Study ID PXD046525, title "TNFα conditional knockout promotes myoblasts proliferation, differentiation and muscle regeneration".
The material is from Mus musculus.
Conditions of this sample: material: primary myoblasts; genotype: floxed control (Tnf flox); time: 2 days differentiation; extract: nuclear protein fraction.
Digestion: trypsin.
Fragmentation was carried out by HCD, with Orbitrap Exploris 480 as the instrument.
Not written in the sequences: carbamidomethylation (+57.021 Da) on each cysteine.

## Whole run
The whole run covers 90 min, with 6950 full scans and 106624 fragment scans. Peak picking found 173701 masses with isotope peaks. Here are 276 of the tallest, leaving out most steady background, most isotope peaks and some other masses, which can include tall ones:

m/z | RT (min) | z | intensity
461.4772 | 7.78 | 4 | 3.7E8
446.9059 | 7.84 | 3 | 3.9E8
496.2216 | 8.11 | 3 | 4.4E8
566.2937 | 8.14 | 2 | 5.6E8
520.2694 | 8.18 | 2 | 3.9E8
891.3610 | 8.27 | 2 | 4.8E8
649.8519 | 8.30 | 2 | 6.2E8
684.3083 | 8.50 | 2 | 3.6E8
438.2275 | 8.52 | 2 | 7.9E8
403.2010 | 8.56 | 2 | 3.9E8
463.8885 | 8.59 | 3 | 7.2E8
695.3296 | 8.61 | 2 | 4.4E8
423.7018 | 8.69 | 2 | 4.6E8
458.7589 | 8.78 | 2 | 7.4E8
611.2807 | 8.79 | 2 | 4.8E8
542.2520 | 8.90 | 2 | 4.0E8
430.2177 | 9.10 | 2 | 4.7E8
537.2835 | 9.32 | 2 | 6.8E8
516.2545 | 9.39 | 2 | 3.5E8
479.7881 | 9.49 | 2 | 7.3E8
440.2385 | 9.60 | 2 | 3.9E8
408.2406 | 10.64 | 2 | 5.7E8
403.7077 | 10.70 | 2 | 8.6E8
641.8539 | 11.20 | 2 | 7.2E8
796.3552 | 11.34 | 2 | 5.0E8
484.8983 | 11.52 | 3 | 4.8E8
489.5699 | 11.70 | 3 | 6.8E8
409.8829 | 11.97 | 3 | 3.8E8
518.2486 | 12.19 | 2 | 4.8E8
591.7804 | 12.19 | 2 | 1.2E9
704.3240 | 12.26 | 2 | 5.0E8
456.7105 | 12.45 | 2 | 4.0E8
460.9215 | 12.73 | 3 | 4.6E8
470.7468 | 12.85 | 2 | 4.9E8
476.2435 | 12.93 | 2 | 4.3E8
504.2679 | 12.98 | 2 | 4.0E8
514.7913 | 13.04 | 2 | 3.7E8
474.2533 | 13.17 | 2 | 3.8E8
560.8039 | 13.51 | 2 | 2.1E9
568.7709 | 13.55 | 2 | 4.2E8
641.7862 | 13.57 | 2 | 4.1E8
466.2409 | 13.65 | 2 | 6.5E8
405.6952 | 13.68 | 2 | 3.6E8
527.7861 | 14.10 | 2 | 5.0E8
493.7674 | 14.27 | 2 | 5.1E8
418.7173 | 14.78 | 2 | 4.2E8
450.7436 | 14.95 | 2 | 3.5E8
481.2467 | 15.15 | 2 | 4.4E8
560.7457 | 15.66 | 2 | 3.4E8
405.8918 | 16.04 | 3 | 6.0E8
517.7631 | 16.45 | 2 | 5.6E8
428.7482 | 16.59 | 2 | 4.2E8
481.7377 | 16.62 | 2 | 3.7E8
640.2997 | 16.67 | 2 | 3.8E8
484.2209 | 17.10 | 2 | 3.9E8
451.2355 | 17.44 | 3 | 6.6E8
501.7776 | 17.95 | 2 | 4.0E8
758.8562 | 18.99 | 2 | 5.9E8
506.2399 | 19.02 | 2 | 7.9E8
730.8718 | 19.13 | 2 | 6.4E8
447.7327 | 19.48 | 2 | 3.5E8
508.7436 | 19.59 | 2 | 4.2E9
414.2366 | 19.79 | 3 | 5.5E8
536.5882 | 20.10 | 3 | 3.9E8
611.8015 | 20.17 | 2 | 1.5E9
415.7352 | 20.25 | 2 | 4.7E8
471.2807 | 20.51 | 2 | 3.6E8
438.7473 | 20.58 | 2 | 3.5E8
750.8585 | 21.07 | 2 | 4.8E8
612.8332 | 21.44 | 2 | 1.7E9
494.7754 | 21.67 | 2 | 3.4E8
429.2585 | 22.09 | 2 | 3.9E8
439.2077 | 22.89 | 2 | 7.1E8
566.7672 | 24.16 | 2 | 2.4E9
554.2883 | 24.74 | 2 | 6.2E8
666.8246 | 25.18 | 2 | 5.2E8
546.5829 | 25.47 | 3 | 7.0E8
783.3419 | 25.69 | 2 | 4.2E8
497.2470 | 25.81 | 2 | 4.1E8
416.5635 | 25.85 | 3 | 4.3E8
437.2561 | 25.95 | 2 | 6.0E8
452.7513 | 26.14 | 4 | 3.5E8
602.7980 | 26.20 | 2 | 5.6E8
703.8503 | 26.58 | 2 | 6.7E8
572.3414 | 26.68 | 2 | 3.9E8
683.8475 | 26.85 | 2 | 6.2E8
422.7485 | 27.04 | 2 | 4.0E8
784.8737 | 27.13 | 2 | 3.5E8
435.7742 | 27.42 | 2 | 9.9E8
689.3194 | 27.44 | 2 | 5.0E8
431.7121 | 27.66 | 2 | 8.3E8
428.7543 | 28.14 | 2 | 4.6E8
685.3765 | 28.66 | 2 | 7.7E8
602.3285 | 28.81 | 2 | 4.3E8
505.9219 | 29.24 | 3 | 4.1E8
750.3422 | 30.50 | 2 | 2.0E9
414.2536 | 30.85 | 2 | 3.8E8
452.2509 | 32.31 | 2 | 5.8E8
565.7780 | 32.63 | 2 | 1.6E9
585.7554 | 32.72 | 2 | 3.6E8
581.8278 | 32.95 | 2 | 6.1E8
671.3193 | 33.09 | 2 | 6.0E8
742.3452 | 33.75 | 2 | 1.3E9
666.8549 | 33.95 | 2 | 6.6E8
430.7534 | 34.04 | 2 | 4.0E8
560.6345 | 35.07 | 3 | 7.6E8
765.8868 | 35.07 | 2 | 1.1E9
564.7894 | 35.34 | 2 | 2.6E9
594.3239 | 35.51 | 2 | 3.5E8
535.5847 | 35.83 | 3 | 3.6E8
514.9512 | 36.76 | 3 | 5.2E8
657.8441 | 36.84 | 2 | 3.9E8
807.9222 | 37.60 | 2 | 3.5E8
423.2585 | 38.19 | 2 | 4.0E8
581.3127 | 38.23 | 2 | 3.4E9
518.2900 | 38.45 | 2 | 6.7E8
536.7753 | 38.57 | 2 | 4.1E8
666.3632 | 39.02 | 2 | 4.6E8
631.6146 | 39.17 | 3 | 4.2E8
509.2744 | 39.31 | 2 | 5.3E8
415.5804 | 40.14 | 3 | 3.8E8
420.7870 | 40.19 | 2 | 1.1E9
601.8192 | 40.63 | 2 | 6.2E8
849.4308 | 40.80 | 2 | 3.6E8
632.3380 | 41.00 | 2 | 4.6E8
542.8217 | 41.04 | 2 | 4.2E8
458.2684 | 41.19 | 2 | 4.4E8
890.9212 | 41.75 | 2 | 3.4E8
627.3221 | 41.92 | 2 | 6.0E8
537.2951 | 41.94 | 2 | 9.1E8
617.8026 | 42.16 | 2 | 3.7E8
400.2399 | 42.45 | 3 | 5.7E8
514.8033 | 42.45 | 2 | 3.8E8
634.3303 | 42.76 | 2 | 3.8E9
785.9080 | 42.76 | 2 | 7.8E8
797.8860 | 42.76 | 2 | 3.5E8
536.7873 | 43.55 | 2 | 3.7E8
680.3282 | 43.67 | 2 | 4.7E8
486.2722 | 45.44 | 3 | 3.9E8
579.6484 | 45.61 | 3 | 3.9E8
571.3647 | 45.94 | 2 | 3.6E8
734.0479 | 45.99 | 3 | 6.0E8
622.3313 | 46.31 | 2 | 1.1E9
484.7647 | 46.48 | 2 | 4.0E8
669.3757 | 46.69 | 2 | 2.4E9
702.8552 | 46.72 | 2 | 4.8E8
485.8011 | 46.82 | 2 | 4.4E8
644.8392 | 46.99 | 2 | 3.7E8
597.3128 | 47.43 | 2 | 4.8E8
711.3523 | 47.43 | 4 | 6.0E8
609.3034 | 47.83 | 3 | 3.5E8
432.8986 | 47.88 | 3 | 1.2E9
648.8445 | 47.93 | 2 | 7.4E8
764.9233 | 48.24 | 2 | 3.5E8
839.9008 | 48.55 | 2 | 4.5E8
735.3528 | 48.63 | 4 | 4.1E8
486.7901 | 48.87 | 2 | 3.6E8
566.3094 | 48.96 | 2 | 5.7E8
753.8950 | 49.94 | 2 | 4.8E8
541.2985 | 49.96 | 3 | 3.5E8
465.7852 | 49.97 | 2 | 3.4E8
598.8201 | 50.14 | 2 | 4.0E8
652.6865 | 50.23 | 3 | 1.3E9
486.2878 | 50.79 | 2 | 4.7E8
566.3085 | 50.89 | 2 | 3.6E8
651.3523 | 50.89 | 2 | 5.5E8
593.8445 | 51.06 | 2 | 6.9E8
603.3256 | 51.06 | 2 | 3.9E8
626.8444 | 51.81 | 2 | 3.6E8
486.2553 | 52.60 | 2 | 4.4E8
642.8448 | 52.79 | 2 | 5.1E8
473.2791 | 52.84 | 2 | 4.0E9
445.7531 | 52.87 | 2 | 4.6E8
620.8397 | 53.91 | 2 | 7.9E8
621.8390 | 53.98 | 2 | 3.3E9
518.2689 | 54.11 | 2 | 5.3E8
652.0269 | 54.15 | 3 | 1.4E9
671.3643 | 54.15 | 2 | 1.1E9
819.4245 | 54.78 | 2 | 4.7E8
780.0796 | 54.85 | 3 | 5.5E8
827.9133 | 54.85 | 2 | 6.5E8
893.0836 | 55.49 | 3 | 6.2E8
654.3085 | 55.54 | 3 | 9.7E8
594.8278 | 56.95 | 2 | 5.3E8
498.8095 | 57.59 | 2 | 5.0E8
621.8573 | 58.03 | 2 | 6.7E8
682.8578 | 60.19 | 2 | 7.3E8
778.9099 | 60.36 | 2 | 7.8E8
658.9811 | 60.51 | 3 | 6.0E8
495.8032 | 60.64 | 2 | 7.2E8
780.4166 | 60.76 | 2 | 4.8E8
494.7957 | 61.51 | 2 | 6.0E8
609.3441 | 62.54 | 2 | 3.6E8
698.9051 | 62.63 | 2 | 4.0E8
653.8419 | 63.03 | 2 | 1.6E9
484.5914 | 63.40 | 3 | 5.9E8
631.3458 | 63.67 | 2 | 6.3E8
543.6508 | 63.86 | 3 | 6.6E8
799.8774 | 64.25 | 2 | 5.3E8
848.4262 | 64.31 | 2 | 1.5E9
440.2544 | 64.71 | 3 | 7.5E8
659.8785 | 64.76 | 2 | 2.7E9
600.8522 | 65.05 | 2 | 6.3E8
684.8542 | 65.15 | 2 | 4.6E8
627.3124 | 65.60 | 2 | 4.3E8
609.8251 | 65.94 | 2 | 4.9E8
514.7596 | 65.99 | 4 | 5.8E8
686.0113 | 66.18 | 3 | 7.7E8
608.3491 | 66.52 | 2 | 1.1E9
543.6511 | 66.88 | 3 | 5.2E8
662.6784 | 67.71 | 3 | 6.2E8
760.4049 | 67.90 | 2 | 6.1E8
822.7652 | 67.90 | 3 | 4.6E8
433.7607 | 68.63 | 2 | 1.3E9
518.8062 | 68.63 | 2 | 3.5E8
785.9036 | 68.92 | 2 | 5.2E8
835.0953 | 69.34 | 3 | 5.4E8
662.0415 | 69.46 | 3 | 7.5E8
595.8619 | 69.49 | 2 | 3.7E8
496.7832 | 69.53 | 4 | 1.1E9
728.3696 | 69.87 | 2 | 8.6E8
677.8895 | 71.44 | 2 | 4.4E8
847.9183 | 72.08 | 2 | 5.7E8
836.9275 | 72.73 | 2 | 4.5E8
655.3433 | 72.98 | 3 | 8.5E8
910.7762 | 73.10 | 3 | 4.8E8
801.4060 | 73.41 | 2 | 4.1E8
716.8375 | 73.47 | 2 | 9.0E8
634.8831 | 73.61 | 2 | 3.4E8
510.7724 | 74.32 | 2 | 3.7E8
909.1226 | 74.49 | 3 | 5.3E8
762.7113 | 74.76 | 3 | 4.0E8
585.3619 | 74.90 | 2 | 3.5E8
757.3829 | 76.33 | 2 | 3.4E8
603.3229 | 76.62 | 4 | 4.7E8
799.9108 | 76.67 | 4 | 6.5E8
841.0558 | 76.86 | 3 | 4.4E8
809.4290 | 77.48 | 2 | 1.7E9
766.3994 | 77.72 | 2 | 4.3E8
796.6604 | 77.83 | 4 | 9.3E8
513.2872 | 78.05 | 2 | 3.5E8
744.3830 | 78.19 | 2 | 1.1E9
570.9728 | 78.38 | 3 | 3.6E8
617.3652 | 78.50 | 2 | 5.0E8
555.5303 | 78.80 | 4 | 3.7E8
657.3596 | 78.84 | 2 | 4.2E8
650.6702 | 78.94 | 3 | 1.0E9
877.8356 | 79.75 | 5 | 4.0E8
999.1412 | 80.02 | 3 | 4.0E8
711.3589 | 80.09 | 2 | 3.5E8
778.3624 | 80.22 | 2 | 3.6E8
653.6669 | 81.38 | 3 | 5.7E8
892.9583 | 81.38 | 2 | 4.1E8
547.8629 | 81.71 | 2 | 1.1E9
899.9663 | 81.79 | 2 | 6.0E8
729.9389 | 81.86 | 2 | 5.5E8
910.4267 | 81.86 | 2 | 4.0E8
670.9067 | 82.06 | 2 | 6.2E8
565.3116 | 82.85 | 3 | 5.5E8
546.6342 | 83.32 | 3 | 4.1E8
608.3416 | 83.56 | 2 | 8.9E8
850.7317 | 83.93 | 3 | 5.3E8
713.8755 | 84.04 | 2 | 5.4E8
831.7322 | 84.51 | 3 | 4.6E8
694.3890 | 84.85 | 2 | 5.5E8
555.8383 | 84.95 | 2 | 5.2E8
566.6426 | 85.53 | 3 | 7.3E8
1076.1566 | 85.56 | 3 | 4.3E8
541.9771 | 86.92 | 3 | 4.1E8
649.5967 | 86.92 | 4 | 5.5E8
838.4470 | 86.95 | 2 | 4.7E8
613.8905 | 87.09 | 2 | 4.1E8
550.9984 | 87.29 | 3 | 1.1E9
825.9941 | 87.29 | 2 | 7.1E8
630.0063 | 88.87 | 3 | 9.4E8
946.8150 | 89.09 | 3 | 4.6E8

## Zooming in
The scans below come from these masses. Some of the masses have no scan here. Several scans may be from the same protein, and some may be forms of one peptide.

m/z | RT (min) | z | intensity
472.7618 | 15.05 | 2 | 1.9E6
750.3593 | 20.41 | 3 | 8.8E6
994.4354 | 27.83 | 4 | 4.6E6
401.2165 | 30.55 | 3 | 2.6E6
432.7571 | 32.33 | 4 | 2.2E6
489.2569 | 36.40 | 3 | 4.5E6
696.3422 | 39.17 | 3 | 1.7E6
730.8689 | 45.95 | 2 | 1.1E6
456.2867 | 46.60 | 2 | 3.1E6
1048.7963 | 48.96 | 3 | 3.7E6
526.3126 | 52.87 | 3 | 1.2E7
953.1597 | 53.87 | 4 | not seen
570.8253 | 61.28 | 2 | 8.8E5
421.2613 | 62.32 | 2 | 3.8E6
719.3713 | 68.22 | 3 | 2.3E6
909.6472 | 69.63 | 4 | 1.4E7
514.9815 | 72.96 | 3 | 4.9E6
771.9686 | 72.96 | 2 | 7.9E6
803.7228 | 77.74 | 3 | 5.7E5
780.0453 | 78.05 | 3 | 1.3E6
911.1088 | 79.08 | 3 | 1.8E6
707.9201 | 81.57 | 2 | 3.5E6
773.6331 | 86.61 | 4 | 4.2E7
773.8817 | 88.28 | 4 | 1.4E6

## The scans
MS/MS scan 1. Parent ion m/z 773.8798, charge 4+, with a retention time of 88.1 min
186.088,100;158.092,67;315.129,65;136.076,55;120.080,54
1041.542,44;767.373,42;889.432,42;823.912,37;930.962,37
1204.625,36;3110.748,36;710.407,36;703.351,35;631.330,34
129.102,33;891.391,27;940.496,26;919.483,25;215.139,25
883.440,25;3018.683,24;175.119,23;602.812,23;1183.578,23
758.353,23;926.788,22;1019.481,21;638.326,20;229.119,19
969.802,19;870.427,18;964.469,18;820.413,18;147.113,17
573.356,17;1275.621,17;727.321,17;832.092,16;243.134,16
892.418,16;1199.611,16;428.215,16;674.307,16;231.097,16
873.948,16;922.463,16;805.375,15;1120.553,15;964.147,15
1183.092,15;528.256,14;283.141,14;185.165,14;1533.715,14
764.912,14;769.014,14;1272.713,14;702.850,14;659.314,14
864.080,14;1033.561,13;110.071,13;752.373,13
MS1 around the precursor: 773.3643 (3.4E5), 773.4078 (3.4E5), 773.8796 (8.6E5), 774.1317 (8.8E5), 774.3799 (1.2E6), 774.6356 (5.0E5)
Best candidate: NAEIGN[Deamidated]KDFELDVLEEAYTTEHWLVR [moderate]; or NAEIGNKDFELDVLEEAYTTEHWLVR selected as M+1 [very weak]
From: Dolichyl-diphosphooligosaccharide--protein glycosyltransferase subunit STT3A (Stt3a, P46978)
Matched peaks (top candidate): imm(H) = 110.071; imm(F) = 120.080; imm(Y) = 136.076; a_2 = 158.092; y_1 = 175.119; b_2 = 186.088; internal-EI-CO = 215.139; internal-LD = 229.119; internal-TE = 231.097; internal-EI = 243.134; b_3 = 315.129; b_4 = 428.215; y_4 = 573.356; y_9++ = 602.812; y_10++ = 638.326; b_12++ = 674.307; y_11++ = 702.850; y_5 = 710.407; y_12-H2O++ = 758.353; y_12++ = 767.373; y_13++ = 823.912; y_15-NH3++ = 922.463; y_23+++ = 926.788; y_15++ = 930.962; y_7 = 940.496; y_24+++ = 969.802; y_8 = 1041.542; y_19++ = 1183.092; y_9 = 1204.625; y_12 = 1533.715

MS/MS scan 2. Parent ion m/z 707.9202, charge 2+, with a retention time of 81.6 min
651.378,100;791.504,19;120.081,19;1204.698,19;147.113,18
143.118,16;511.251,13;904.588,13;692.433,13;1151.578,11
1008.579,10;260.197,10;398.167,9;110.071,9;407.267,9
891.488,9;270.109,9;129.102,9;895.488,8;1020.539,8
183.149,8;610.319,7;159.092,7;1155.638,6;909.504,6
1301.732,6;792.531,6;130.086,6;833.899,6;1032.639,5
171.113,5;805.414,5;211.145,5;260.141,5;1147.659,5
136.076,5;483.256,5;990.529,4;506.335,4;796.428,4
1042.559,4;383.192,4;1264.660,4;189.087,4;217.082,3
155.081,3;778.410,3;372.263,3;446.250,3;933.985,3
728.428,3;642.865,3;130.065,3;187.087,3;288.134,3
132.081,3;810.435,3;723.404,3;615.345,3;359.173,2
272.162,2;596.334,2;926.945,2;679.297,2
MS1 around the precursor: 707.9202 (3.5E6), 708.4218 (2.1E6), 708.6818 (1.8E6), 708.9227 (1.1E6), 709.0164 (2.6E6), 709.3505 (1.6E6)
Best candidate: IPGDQIVSVVFIK [very strong]
From: Basement membrane-specific heparan sulfate proteoglycan core protein (Hspg2, Q05793)
Matched peaks: imm(F) = 120.081; y_1-H2O = 129.102; y_1-NH3 = 130.086; y_1 = 147.113; internal-PG = 155.081; a_2 = 183.149; b_2 = 211.145; y_2 = 260.197; internal-PGD = 270.109; b_4 = 383.192; internal-PGDQ = 398.167; y_3 = 407.267; a_5 = 483.256; y_4 = 506.335; b_5 = 511.251; internal-PGDQIV = 610.319; y_12-NH3++ = 642.865; y_12++ = 651.378; y_6 = 692.433; b_7 = 723.404; y_7 = 791.504; b_8 = 810.435; b_9-H2O = 891.488; y_8 = 904.588; b_9 = 909.504; b_10 = 1008.579; y_9 = 1032.639; y_10 = 1147.659; b_11 = 1155.638; y_11 = 1204.698; y_12 = 1301.732
Looks chimeric with: GITWGEDTLMEYLENPKK, 3+, precursor 708.68. Ions: b_2 = 171.113; b_3 = 272.162; y_3 = 372.263; y_5 = 615.345; y_6 = 728.428; y_8 = 1020.539; y_9 = 1151.578; y_10 = 1264.660

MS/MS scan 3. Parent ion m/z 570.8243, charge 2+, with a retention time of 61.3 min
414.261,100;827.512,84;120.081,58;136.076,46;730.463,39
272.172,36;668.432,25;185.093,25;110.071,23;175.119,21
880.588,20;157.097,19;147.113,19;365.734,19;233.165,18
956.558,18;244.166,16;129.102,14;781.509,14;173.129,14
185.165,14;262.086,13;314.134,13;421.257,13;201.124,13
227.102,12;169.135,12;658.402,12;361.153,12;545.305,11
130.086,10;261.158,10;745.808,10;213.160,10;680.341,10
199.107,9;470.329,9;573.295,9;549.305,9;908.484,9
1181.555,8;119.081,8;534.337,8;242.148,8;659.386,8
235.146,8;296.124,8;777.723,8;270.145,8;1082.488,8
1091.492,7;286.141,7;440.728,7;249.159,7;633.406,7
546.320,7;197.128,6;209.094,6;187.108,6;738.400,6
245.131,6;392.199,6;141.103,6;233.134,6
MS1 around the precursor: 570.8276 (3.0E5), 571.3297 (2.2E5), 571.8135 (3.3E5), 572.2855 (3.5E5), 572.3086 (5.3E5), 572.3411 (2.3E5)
Best candidate: SPEPPVLFVR [very strong]
From: GPI ethanolamine phosphate transferase 3, catalytic subunit (Pigo, Q9JJI6)
Matched peaks: imm(F) = 120.081; a_2 = 157.097; internal-PV-CO = 169.135; y_1 = 175.119; b_2 = 185.093; internal-VL-CO = 185.165; internal-PV = 197.128; internal-PE-CO = 199.107; internal-VL = 213.160; internal-PE = 227.102; internal-LF-CO = 233.165; internal-LF = 261.158; a_3 = 286.141; b_3-H2O = 296.124; b_3 = 314.134; y_6++ = 365.734; y_7++ = 414.261; y_3 = 421.257; y_4 = 534.337; y_5 = 633.406; y_6 = 730.463; y_7 = 827.512; y_8 = 956.558

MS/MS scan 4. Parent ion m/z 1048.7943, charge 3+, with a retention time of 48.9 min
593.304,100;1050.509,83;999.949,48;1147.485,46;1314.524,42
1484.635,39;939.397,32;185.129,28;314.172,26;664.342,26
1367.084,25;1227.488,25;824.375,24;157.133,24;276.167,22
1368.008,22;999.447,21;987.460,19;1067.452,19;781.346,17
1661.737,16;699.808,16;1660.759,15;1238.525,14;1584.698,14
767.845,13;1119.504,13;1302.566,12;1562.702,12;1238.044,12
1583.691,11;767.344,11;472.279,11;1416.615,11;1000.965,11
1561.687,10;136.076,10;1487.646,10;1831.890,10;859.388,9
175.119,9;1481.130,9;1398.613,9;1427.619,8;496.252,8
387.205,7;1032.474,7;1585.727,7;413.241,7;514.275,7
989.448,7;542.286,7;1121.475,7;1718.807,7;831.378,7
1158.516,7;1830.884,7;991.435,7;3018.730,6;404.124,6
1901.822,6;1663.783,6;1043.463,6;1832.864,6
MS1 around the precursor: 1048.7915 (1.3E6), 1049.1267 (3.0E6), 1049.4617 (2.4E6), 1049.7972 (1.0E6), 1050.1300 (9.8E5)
Best candidate: ALEVEECRCPPGYVGLSCQDCAPGYTR [very strong]
From: Basement membrane-specific heparan sulfate proteoglycan core protein (Hspg2, Q05793)
Matched peaks: imm(Y) = 136.076; a_2 = 157.133; y_1 = 175.119; b_2 = 185.129; y_2 = 276.167; b_3 = 314.172; internal-CQD = 404.124; b_4 = 413.241; y_4 = 496.252; b_5 = 542.286; y_5 = 593.304; y_6 = 664.342; b_12++ = 699.808; b_13++ = 781.346; y_7 = 824.375; b_15++ = 859.388; y_8 = 939.397; b_8 = 987.460; y_18++ = 999.447; y_18++ M+1 = 999.949; y_9 = 1067.452; b_9 = 1147.485; y_10 = 1227.488; y_11 = 1314.524; b_12 = 1398.613; y_12 = 1427.619; y_13 = 1484.635; b_13 = 1561.687; b_13 M+1 = 1562.702; y_14 = 1583.691; y_14 M+1 = 1584.698; b_14 = 1660.759

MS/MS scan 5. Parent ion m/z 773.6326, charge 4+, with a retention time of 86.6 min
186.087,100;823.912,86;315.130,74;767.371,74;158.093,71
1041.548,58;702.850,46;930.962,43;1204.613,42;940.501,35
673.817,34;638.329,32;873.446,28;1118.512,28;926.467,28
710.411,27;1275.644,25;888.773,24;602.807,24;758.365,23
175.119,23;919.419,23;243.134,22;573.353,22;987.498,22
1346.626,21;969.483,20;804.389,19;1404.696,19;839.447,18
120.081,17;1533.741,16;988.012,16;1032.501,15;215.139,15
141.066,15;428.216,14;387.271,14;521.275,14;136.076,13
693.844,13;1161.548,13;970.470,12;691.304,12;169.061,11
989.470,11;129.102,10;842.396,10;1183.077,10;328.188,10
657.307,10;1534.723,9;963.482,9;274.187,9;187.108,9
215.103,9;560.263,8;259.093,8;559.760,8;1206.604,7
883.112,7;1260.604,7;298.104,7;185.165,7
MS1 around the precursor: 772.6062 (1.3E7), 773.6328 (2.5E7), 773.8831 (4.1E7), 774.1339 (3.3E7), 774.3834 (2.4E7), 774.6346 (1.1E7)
Best candidate: NAEIGNKDFELDVLEEAYTTEHWLVR [very strong]
From: Dolichyl-diphosphooligosaccharide--protein glycosyltransferase subunit STT3A (Stt3a, P46978)
Matched peaks: imm(F) = 120.081; imm(Y) = 136.076; a_2 = 158.093; b_2-NH3 = 169.061; y_1 = 175.119; b_2 = 186.087; internal-DV-CO = 187.108; internal-DV = 215.103; internal-EI-CO = 215.139; internal-EI = 243.134; internal-EE = 259.093; y_2 = 274.187; b_3-NH3 = 298.104; b_3 = 315.130; internal-LDV = 328.188; y_3 = 387.271; b_4 = 428.216; y_8++ = 521.275; b_10++ = 559.760; b_10++ M+1 = 560.263; y_4 = 573.353; y_9++ = 602.807; y_10++ = 638.329; b_12++ = 673.817; y_11-H2O++ = 693.844; y_11++ = 702.850; y_5 = 710.411; y_12-H2O++ = 758.365; y_12++ = 767.371; y_13++ = 823.912; y_6 = 839.447; b_8 = 842.396; y_14++ = 873.446; y_22+++ = 888.773; y_23+++ = 926.467; y_15++ = 930.962; y_7 = 940.501; y_24+++ = 969.483; y_16++ = 987.498; b_9 = 989.470; y_8 = 1041.548; b_10 = 1118.512; y_19++ = 1183.077; y_9 = 1204.613; y_10 = 1275.644; b_12 = 1346.626; y_11 = 1404.696; y_12 = 1533.741

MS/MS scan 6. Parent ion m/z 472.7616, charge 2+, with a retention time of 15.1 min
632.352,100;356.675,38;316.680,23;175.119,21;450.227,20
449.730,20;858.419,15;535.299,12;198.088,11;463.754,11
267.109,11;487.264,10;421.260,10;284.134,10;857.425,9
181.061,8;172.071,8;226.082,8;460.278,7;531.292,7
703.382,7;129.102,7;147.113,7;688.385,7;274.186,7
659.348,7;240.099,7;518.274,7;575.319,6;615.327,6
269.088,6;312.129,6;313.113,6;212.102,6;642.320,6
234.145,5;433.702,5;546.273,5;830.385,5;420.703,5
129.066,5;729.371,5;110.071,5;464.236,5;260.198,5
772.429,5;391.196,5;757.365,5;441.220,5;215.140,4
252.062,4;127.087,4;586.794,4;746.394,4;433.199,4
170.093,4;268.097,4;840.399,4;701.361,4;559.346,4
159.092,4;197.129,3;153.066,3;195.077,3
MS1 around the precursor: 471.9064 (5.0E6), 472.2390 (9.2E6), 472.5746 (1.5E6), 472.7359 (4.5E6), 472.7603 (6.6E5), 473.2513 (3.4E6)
Best candidate: QLQAISER [moderate]
From: WASH complex subunit 1 (Washc1, Q8VDD8), if the peptide is right
Matched peaks: y_1 = 175.119; y_3 = 391.196; prec-H2O++ = 463.754; y_5 = 575.319; y_6 = 703.382

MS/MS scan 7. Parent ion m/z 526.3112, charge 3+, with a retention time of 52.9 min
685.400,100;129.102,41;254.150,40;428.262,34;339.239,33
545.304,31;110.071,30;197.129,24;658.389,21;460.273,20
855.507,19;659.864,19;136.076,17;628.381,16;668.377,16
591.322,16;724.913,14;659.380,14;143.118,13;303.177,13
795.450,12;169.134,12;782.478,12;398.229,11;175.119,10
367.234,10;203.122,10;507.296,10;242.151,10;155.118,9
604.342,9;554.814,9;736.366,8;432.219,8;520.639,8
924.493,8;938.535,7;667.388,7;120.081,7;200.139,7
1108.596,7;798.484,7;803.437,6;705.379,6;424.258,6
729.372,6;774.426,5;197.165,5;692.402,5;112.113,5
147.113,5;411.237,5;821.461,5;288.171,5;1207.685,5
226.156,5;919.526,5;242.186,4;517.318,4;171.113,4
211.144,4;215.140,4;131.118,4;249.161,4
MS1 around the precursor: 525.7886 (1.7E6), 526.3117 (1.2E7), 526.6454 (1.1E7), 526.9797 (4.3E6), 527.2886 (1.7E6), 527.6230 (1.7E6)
Best candidate: KLQVALEHILEQR [very strong]
From: DENN domain-containing protein 2A (Dennd2a, Q8C4S8)
Matched peaks: imm(H) = 110.071; y_1 = 175.119; b_4-H2O++ = 226.156; b_2 = 242.186; y_2 = 303.177; y_6++ = 398.229; y_3 = 432.219; b_8++ = 460.273; prec-NH3+++ = 520.639; y_4 = 545.304; y_9++ = 554.814; y_10++ = 604.342; y_5 = 658.389; y_11-H2O++ = 659.380; y_11-NH3++ = 659.864; y_11++ = 668.377; y_12++ = 724.913; b_7 = 782.478; y_6 = 795.450; b_8 = 919.526; y_7 = 924.493; y_9 = 1108.596; y_10 = 1207.685

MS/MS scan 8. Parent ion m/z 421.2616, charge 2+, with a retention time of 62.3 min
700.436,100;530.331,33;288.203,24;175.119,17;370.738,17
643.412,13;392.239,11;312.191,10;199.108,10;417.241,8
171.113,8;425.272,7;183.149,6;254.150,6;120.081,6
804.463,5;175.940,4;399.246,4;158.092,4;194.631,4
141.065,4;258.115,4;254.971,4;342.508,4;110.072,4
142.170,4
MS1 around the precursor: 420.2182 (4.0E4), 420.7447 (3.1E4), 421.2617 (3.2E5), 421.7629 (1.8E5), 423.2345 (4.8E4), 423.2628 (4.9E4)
Best candidate: [Acetyl]-IVLGELR [weak]; or [Acetyl]-IVGLELR [very weak]
From: GDP-fucose transporter 1 (Slc35c1, Q8BLX4), if the peptide is right
Matched peaks (top candidate): y_1-NH3 = 158.092; y_1 = 175.119; y_2 = 288.203; y_3 = 417.241; b_4 = 425.272

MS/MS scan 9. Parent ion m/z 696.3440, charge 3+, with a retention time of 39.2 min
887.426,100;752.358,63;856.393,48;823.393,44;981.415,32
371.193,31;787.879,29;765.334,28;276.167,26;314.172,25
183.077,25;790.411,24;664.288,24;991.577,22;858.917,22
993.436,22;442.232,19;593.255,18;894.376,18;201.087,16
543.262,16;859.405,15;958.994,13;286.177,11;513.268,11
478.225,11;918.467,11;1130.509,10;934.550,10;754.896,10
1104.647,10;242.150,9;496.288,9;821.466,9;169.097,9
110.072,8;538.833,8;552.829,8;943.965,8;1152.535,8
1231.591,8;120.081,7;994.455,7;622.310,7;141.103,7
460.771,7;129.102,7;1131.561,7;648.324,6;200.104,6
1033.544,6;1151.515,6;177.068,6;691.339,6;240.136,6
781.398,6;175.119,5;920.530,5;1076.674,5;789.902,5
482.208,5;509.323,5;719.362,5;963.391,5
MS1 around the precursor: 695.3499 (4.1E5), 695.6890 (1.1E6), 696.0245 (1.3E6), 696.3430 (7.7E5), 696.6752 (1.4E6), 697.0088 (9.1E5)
Best candidate: [Acetyl]-SALGAAAPYLHHPTDSHSGR [very strong]
From: COMM domain-containing protein 5 (Commd5, A0A0R4J0U7)
Matched peaks: imm(H) = 110.072; y_1 = 175.119; b_2-H2O = 183.077; internal-GAA = 200.104; b_2 = 201.087; internal-ALG = 242.150; a_3 = 286.177; b_3 = 314.172; b_4 = 371.193; b_5 = 442.232; b_6 = 513.268; y_5 = 543.262; y_11++ = 622.310; internal-PYLHH = 648.324; y_13++ = 752.358; y_14++ = 787.879; y_15++ = 823.393; y_8 = 856.393; y_16++ = 858.917; y_17++ = 887.426; y_18++ = 943.965; y_10 = 1130.509
Looks chimeric with: APAIRPGGTLGLSETADSDTR, 3+, precursor 695.69. Ions: b_2 = 169.097; b_3 = 240.136; y_2 = 276.167; y_4 = 478.225; b_5 = 509.323; y_5 = 593.255; y_6 = 664.288; y_7 = 765.334; b_9 = 821.466; y_8 = 894.376; b_10 = 934.550; y_9 = 981.415; b_11 = 991.577; b_12 = 1104.647; y_11 = 1151.515

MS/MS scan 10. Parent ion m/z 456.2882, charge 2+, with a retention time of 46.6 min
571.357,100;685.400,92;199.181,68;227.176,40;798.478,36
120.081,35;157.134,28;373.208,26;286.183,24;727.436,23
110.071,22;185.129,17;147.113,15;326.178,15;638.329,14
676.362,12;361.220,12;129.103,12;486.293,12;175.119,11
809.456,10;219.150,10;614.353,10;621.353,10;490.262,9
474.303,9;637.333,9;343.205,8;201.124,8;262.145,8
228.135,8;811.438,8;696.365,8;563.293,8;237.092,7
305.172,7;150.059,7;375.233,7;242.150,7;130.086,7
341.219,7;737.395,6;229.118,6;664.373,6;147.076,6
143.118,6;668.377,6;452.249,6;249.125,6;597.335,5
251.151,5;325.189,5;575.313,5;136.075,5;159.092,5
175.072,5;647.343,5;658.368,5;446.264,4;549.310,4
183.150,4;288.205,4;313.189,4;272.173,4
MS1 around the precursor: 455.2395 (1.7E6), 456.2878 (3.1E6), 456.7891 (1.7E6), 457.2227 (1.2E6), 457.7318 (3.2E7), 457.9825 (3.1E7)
Best candidate: LLNPLVSR [very strong]
From: Nucleolar protein 10 (Nol10, Q5RJG1)
Matched peaks: y_1 = 175.119; a_2 = 199.181; b_2 = 227.176; internal-LN = 228.135; y_5++ = 286.183; internal-LNP = 325.189; b_3 = 341.219; y_6++ = 343.205; y_3 = 361.220; y_4 = 474.303; y_5 = 571.357; y_6-NH3 = 668.377; y_6 = 685.400; y_7 = 798.478

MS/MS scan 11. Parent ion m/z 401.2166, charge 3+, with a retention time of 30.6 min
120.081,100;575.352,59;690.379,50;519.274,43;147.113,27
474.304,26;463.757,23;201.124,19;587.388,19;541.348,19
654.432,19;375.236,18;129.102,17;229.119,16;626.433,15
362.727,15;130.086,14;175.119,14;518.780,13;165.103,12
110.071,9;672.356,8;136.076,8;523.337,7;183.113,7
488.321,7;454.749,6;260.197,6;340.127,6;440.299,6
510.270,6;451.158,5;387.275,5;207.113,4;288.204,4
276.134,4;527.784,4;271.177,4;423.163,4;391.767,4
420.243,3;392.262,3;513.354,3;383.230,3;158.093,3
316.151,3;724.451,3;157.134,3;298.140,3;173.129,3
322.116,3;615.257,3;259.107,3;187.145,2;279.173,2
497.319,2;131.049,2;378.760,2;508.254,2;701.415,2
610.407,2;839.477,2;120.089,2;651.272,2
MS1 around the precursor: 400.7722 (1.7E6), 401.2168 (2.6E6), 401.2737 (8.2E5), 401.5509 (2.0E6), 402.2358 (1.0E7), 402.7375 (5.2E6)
Best candidate: FQSDHLSVLR [very strong]
From: DENN domain-containing protein 2A (Dennd2a, Q8C4S8)
Matched peaks: imm(H) = 110.071; imm(F) = 120.081; y_1-NH3 = 158.093; internal-LS-CO = 173.129; y_1 = 175.119; internal-LS-H2O = 183.113; internal-LS = 201.124; b_2-NH3 = 259.107; y_2-NH3 = 271.177; b_2 = 276.134; y_2 = 288.204; internal-SDH-H2O = 322.116; internal-SDH = 340.127; y_6++ = 362.727; y_3 = 387.275; y_7++ = 420.243; y_8-H2O++ = 454.749; y_8++ = 463.757; y_4 = 474.304; y_9-H2O++ = 518.780; y_9-NH3++ = 519.274; y_9++ = 527.784; y_5 = 587.388; b_5 = 615.257; y_6 = 724.451; y_7 = 839.477

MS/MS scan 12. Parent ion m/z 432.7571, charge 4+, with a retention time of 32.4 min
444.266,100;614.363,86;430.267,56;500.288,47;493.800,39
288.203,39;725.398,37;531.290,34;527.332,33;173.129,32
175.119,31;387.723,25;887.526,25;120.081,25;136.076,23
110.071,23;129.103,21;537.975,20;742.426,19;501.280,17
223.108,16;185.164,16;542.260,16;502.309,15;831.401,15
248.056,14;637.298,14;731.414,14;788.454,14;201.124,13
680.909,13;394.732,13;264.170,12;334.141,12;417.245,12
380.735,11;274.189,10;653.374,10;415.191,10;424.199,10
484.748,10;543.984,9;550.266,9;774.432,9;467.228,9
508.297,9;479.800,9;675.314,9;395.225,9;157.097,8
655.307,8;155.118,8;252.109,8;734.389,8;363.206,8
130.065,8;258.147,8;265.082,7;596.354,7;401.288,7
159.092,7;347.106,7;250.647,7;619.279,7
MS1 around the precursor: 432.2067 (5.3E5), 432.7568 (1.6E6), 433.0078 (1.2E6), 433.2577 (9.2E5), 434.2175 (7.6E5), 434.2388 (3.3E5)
Best candidate: VGGHLRPGIVQSGS[Dehydrated]IIR [strong]
From: a variant or close relative of Basement membrane-specific heparan sulfate proteoglycan core protein (Hspg2, Q05793)
Matched peaks: imm(H) = 110.071; a_2 = 129.103; b_2 = 157.097; y_1 = 175.119; internal-GGH = 252.109; y_5++ = 264.170; y_2 = 288.203; y_7-NH3++ = 363.206; b_8++ = 387.723; y_3 = 401.288; b_9++ = 444.266; b_10++ = 493.800; y_5 = 527.332; y_6-H2O = 596.354; y_6 = 614.363; y_13-NH3++ = 680.909; y_7-NH3 = 725.398; y_7 = 742.426; b_8 = 774.432; b_9 = 887.526

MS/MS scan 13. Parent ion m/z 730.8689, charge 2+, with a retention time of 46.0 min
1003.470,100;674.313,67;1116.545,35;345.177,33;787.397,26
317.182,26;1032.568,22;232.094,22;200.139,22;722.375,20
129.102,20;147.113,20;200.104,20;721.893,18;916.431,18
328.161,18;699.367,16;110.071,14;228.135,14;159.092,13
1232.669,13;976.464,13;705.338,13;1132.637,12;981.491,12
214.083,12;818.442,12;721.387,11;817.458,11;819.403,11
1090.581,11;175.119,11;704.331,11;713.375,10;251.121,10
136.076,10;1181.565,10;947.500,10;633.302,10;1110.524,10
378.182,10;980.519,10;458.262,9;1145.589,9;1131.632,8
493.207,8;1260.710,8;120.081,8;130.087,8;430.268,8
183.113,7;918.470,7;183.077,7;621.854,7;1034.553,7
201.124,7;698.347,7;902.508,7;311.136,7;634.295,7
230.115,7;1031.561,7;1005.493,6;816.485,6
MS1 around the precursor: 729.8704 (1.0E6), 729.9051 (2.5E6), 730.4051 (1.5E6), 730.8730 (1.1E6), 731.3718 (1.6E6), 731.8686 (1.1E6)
Best candidate: SSGLISELPSEEGR [very strong]
From: F-actin-uncapping protein LRRC16A (Carmil1, Q6EDY6)
Matched peaks: y_1 = 175.119; b_3-H2O = 214.083; b_3 = 232.094; a_4 = 317.182; b_4 = 345.177; a_5 = 430.268; b_5 = 458.262; y_6 = 674.313; y_7 = 787.397; y_8 = 916.431; y_9 = 1003.470; y_10 = 1116.545

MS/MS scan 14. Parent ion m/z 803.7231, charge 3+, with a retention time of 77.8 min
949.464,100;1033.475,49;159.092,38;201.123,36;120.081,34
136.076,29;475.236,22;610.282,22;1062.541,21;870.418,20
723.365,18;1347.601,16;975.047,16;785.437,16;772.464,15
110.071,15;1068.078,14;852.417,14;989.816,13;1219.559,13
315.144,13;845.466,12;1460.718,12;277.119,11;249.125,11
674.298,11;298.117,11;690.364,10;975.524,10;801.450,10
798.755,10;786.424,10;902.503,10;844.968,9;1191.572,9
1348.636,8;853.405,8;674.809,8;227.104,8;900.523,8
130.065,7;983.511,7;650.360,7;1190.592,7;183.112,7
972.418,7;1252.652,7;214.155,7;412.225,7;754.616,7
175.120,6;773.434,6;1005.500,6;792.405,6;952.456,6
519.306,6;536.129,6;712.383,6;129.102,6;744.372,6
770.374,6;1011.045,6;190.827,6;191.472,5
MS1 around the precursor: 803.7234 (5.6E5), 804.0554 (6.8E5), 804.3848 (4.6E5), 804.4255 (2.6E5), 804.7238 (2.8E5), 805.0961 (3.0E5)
Best candidate: AHLGQESFYWQLPEIYQGDK [strong]
From: Basement membrane-specific heparan sulfate proteoglycan core protein (Hspg2, Q05793)
Matched peaks: imm(H) = 110.071; imm(F) = 120.081; y_1-H2O = 129.102; imm(Y) = 136.076; imm(W) = 159.092; internal-PE = 227.104; internal-WQ = 315.144; y_8++ = 475.236; y_5 = 610.282; b_11++ = 674.298; y_6 = 723.365; y_12++ = 770.374; y_7 = 852.417; b_8 = 870.418; y_8 = 949.464; b_9 = 1033.475; y_9 = 1062.541; y_10 = 1190.592; b_10 = 1219.559; b_11 = 1347.601; b_12 = 1460.718

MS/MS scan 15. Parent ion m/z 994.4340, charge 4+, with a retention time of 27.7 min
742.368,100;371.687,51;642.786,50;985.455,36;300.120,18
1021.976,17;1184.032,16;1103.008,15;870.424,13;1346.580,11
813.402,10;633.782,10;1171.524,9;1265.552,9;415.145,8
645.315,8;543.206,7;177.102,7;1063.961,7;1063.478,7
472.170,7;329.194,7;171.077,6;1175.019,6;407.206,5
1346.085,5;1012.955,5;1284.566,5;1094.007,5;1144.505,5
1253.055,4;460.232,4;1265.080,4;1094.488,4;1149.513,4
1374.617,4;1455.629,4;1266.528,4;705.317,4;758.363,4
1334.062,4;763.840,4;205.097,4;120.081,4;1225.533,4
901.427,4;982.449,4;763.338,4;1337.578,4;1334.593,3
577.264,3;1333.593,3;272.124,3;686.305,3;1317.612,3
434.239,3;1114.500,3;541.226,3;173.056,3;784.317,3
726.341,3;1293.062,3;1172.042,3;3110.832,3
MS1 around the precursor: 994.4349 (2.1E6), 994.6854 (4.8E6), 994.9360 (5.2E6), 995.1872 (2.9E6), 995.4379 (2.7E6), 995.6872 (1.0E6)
Best candidate: none found

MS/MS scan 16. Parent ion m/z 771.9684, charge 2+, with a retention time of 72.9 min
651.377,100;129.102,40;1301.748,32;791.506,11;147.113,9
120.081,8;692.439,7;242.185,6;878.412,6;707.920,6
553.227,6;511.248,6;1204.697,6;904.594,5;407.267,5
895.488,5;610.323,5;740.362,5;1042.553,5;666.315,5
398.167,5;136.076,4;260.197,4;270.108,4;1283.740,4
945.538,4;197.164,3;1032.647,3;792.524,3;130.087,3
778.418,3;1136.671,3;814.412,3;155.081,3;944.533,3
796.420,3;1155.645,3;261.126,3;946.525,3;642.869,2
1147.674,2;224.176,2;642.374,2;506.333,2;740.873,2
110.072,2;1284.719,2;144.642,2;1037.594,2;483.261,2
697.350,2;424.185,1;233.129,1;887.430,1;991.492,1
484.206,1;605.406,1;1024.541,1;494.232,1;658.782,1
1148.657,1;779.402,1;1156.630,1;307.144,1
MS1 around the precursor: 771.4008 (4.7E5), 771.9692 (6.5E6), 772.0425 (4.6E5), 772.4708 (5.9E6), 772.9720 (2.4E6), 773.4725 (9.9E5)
Against scan 2, the neutral mass is about 128.10 Da heavier. Shared peaks include scan 2's y_6, y_7, y_8, y_9, y_10, y_11, y_12 and y_12++. Shifted by that mass: that scan's b_9 to 1037.594 (b_10 here), b_10 to 1136.671 (b_11 here), b_11 to 1283.740 (b_12 here).
Best candidate: KIPGDQIVSVVFIK [very strong]
From: Basement membrane-specific heparan sulfate proteoglycan core protein (Hspg2, Q05793)
Matched peaks: imm(F) = 120.081; y_1-H2O = 129.102; y_1-NH3 = 130.087; y_1 = 147.113; internal-PG = 155.081; b_2-H2O = 224.176; b_2 = 242.185; y_2 = 260.197; internal-PGD = 270.108; internal-PGDQ = 398.167; y_3 = 407.267; y_4 = 506.333; internal-PGDQI = 511.248; y_5 = 605.406; internal-PGDQIV = 610.323; b_12++ = 642.374; y_12-NH3++ = 642.869; y_12++ = 651.377; y_6 = 692.439; y_13++ = 707.920; y_7 = 791.506; y_8 = 904.594; y_9 = 1032.647; b_10 = 1037.594; b_11 = 1136.671; y_10 = 1147.674; y_11 = 1204.697; b_12 = 1283.740; y_12-NH3 = 1284.719; y_12 = 1301.748

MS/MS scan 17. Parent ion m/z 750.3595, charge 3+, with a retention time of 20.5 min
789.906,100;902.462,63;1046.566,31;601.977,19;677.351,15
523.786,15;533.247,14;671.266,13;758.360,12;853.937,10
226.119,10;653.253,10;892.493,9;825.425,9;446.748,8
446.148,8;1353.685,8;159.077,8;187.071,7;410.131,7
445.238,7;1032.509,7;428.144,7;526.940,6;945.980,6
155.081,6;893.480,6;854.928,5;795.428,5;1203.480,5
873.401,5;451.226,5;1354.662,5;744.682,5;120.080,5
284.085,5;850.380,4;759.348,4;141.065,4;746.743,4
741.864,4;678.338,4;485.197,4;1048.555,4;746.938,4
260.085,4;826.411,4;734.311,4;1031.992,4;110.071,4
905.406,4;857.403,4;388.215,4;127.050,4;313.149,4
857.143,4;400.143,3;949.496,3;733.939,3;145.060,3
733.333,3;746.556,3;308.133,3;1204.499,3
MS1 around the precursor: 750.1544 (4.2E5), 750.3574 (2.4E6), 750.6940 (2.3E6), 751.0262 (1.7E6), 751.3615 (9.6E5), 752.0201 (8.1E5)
Best candidate: ADDGSQPELQVDISYNVDRK [very weak]; or ADDGSPQELQVDISYNVDRK [very weak]
From: SPOC domain-containing protein 1 (Spocd1, B1ASB6), if the peptide is right
Matched peaks (top candidate): internal-GS-H2O = 127.050; internal-GS = 145.060; a_2 = 159.077; b_2 = 187.071; internal-QP = 226.119; internal-DGS = 260.085; b_3-H2O = 284.085; internal-SQP = 313.149; b_5-H2O = 428.144; b_5 = 446.148; b_7-H2O = 653.253; b_7 = 671.266; prec-NH3+++ = 744.682; y_13++ = 789.906; y_15++ = 902.462; y_16++ = 945.980; y_18++ = 1031.992

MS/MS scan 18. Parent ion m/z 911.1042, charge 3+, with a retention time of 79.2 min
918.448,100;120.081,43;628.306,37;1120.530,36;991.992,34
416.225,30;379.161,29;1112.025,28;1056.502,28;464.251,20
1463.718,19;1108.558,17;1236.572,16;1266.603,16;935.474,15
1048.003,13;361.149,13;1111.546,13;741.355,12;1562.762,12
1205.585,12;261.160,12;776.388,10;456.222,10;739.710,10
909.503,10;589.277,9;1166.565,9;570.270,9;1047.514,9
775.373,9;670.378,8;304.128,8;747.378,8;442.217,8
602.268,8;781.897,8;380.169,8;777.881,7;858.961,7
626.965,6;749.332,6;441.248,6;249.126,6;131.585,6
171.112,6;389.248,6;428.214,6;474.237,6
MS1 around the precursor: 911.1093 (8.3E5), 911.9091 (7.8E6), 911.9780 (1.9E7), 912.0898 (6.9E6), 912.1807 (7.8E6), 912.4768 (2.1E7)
Best candidate: SSFGIQEFPACIQASPVHFPN[Deamidated]GSPR [strong]
From: Dedicator of cytokinesis protein 4 (Dock4, P59764)
Matched peaks: imm(F) = 120.081; internal-GI = 171.112; b_3-H2O = 304.128; b_4-H2O = 361.149; b_4 = 379.161; y_4 = 416.225; internal-GIQE = 428.214; b_5-H2O = 474.237; internal-PACIQ = 570.270; y_6 = 628.306; y_7 = 775.373; y_17++ = 918.448; y_19++ = 1056.502; y_10 = 1108.558; y_20-NH3++ = 1112.025; y_20++ = 1120.530; y_22++ = 1205.585

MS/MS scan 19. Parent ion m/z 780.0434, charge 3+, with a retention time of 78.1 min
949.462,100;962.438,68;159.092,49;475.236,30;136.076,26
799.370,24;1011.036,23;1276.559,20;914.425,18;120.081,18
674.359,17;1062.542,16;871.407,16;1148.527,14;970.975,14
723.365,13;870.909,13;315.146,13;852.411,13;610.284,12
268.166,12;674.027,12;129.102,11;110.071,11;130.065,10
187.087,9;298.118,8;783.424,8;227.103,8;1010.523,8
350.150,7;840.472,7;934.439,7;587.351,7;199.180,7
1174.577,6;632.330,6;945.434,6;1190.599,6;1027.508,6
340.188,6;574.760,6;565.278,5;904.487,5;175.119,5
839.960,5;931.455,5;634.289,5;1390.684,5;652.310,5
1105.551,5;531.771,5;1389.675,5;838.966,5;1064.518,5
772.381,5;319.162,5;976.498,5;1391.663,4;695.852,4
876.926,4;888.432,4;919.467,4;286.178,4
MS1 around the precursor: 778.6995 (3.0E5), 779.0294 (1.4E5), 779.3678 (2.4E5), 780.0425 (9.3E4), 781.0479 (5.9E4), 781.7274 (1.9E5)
Compared with scan 14, the neutral mass is about 71.04 Da lighter. The peaks in common include scan 14's y_5, y_6, y_7, y_8, y_8++, y_9 and y_10. Moved by the same mass: that scan's b_8 to 799.370 (b_7 here), b_9 to 962.438 (b_8 here), b_10 to 1148.527 (b_9 here), b_11 to 1276.559 (b_10 here), b_12 to 1389.675 (b_11 here).
Best candidate: HLGQESFYWQLPEIYQGDK [very strong]
From: Basement membrane-specific heparan sulfate proteoglycan core protein (Hspg2, Q05793)
Matched peaks: imm(H) = 110.071; imm(F) = 120.081; y_1-H2O = 129.102; imm(Y) = 136.076; imm(W) = 159.092; internal-PE = 227.103; internal-WQ = 315.146; y_3 = 319.162; internal-LPE = 340.188; internal-YW = 350.150; y_8++ = 475.236; y_9++ = 531.771; b_5 = 565.278; b_9++ = 574.760; y_5 = 610.284; b_6-H2O = 634.289; b_6 = 652.310; y_6 = 723.365; b_7 = 799.370; y_7 = 852.411; y_8-H2O = 931.455; a_8 = 934.439; y_8 = 949.462; b_8 = 962.438; y_9 = 1062.542; b_9 = 1148.527; y_10 = 1190.599; b_10 = 1276.559; b_11 = 1389.675; b_11 M+1 = 1390.684

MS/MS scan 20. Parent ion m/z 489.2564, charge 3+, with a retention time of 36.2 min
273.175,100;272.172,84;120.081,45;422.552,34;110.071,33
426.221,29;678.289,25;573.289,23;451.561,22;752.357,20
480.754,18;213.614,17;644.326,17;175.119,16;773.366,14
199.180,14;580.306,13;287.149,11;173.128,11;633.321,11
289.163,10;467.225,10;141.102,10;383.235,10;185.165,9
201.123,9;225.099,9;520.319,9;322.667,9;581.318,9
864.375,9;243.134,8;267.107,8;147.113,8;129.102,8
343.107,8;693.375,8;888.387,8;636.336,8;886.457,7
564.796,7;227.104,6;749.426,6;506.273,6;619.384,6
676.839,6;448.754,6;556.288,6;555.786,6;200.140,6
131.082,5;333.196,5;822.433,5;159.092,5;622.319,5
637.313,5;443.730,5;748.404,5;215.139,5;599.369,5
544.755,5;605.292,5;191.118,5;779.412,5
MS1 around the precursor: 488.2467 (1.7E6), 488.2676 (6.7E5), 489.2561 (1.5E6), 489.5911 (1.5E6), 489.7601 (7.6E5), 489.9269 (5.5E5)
Best candidate: LSHELLEAFHNR [very strong]
From: Small ribosomal subunit protein uS7m (Mrps7, Q80X85)
Matched peaks: imm(H) = 110.071; imm(F) = 120.081; a_2 = 173.128; y_1 = 175.119; b_2 = 201.123; y_3++ = 213.614; y_4++ = 287.149; y_2 = 289.163; y_5++ = 322.667; y_10+++ = 422.552; y_3 = 426.221; y_7++ = 443.730; y_11+++ = 451.561; b_4 = 467.225; y_9-H2O++ = 555.786; y_9-H2O++ M+1 = 556.288; y_9++ = 564.796; y_4 = 573.289; b_5 = 580.306; y_10++ = 633.321; y_5 = 644.326; y_11++ = 676.839; y_6 = 773.366; b_7 = 822.433; y_7 = 886.457

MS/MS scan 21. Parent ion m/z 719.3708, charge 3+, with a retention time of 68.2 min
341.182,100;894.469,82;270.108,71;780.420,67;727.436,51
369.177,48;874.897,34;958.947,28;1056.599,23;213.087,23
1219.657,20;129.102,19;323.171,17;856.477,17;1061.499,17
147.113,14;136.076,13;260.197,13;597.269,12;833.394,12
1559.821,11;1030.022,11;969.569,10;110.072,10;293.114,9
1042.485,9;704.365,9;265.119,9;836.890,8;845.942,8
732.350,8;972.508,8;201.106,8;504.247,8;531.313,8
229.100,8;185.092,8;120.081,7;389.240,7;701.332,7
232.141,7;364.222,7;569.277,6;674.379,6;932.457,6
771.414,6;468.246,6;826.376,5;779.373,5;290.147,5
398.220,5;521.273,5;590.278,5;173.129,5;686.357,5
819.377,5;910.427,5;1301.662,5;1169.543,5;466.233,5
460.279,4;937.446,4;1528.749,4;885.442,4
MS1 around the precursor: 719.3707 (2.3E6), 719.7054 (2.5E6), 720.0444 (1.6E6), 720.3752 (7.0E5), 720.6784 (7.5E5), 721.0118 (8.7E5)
Best candidate: PDGVPMPDKYSLEPVAAELK [very strong]
From: Phosphoglycerate kinase 1 (Pgk1, P09411)
Matched peaks: y_1-H2O = 129.102; imm(Y) = 136.076; y_1 = 147.113; a_2 = 185.092; internal-PM-CO = 201.106; b_2 = 213.087; internal-PM = 229.100; y_2 = 260.197; b_3 = 270.108; a_4 = 341.182; y_7++ = 364.222; b_4 = 369.177; y_3 = 389.240; y_4 = 460.279; b_5 = 466.233; internal-PVAAE = 468.246; internal-PDKY = 504.247; y_5 = 531.313; a_6 = 569.277; b_6 = 597.269; y_12++ = 674.379; internal-PDKYSL = 704.365; y_7 = 727.436; y_14-H2O++ = 771.414; y_14++ = 780.420; y_15++ = 845.942; y_8 = 856.477; y_16++ = 894.469; b_9 = 937.446; y_9 = 969.569; y_18++ = 972.508; y_19++ = 1030.022; y_10 = 1056.599; b_11-H2O = 1169.543; y_11 = 1219.657; y_14 = 1559.821

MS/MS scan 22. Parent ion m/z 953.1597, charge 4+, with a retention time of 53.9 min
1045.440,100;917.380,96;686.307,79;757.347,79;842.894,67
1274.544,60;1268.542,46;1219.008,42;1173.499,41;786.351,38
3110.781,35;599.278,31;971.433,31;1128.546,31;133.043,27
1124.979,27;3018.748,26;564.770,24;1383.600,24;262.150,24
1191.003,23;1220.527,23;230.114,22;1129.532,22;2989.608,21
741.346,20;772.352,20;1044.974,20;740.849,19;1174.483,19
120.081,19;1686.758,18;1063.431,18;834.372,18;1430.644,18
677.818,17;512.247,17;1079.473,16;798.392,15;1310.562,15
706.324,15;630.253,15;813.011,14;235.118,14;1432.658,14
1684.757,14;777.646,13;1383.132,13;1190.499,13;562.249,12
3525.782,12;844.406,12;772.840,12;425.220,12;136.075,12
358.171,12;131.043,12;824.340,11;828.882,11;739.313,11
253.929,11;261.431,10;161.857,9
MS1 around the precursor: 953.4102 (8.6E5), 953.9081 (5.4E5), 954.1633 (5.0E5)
Best candidate: PHHFHLSASNPEGCLPCFCMGVTQQCASSSYSR [very strong]
From: Basement membrane-specific heparan sulfate proteoglycan core protein (Hspg2, Q05793)
Matched peaks: imm(F) = 120.081; imm(C(cam)) = 133.043; imm(Y) = 136.075; internal-TQ = 230.114; b_2 = 235.118; y_2 = 262.150; internal-TQQ = 358.171; y_3 = 425.220; y_4 = 512.247; b_10++ = 564.770; y_5 = 599.278; b_12++ = 677.818; y_6 = 686.307; b_13++ = 706.324; y_7 = 757.347; y_14-NH3++ = 772.840; b_14++ = 786.351; b_21+++ = 813.011; b_15-NH3++ = 834.372; b_15++ = 842.894; y_8 = 917.380; b_17++ = 971.433; b_18++ = 1044.974; y_9 = 1045.440; y_18++ = 1063.431; b_19++ = 1124.979; b_10 = 1128.546; y_10 = 1173.499; b_20++ = 1190.499; y_20-H2O++ = 1191.003; b_21++ = 1219.008; b_22++ = 1268.542; y_11 = 1274.544; b_23-NH3++ = 1310.562; y_13 = 1430.644; b_15 = 1684.757

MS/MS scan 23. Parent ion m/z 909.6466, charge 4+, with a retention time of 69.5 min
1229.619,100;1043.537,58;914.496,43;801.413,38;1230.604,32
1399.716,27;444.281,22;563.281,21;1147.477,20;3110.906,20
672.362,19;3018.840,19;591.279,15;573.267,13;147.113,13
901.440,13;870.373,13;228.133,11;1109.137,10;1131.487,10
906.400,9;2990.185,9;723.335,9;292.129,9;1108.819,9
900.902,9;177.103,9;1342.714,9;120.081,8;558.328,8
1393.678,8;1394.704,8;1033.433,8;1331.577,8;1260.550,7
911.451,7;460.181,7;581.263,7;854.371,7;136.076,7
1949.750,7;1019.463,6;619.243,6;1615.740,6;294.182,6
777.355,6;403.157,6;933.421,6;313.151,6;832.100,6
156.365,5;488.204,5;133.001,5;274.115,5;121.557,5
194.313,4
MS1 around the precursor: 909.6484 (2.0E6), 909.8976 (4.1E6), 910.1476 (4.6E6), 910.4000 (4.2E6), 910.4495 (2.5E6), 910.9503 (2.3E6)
Best candidate: none found
Seems to contain ions of: GFSEGLWEIENNPTVK, 2+, precursor 910.45. Ions: y_1 = 147.113; b_3 = 292.129; y_4 = 444.281; y_5 = 558.328; b_6 = 591.279; b_7 = 777.355; y_7 = 801.413; b_8 = 906.400; y_8 = 914.496; y_9 = 1043.537; y_10 = 1229.619; y_12 = 1399.716

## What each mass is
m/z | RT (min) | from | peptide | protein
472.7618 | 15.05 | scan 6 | QLQAISER (uncertain) | Washc1, if the peptide is right
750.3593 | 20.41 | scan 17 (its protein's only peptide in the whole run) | ADDGSQPELQVDISYNVDRK (only a guess) | Spocd1, if the peptide is right (rests on one peptide)
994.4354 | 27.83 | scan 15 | unlabelled | -
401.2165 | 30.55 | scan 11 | FQSDHLSVLR | Dennd2a
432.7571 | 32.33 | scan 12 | VGGHLRPGIVQSGS[Dehydrated]IIR | a variant or close relative of Hspg2
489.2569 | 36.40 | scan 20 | LSHELLEAFHNR | Mrps7
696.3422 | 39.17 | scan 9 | [Acetyl]-SALGAAAPYLHHPTDSHSGR | Commd5
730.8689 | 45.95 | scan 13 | SSGLISELPSEEGR | Carmil1
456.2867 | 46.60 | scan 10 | LLNPLVSR | Nol10
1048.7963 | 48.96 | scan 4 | ALEVEECRCPPGYVGLSCQDCAPGYTR | Hspg2
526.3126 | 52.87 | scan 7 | KLQVALEHILEQR | Dennd2a
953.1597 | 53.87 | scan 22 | PHHFHLSASNPEGCLPCFCMGVTQQCASSSYSR | Hspg2
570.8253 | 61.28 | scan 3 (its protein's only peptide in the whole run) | SPEPPVLFVR | Pigo (rests on one peptide)
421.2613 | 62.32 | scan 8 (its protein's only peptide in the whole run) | [Acetyl]-IVLGELR (only a guess) | Slc35c1, if the peptide is right (rests on one peptide)
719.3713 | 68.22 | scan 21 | PDGVPMPDKYSLEPVAAELK | Pgk1
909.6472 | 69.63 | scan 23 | unlabelled | -
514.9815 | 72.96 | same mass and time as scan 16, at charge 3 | KIPGDQIVSVVFIK | Hspg2
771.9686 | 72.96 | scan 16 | KIPGDQIVSVVFIK | Hspg2
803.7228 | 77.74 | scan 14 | AHLGQESFYWQLPEIYQGDK | Hspg2
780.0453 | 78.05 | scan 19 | HLGQESFYWQLPEIYQGDK | Hspg2
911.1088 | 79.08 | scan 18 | SSFGIQEFPACIQASPVHFPN[Deamidated]GSPR | Dock4
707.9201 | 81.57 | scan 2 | IPGDQIVSVVFIK | Hspg2
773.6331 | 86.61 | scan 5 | NAEIGNKDFELDVLEEAYTTEHWLVR | Stt3a
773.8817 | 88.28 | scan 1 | NAEIGN[Deamidated]KDFELDVLEEAYTTEHWLVR (uncertain) | Stt3a

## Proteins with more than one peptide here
- Scans 2, 4, 12, 14, 16, 19 and 22: 7 peptides of Basement membrane-specific heparan sulfate proteoglycan core protein (Hspg2, Q05793) or of its close relatives.
- Scans 7 and 11: 2 peptides of DENN domain-containing protein 2A (Dennd2a, Q8C4S8). These scans cover residues 154-163 and 853-865 of its 1000 residues.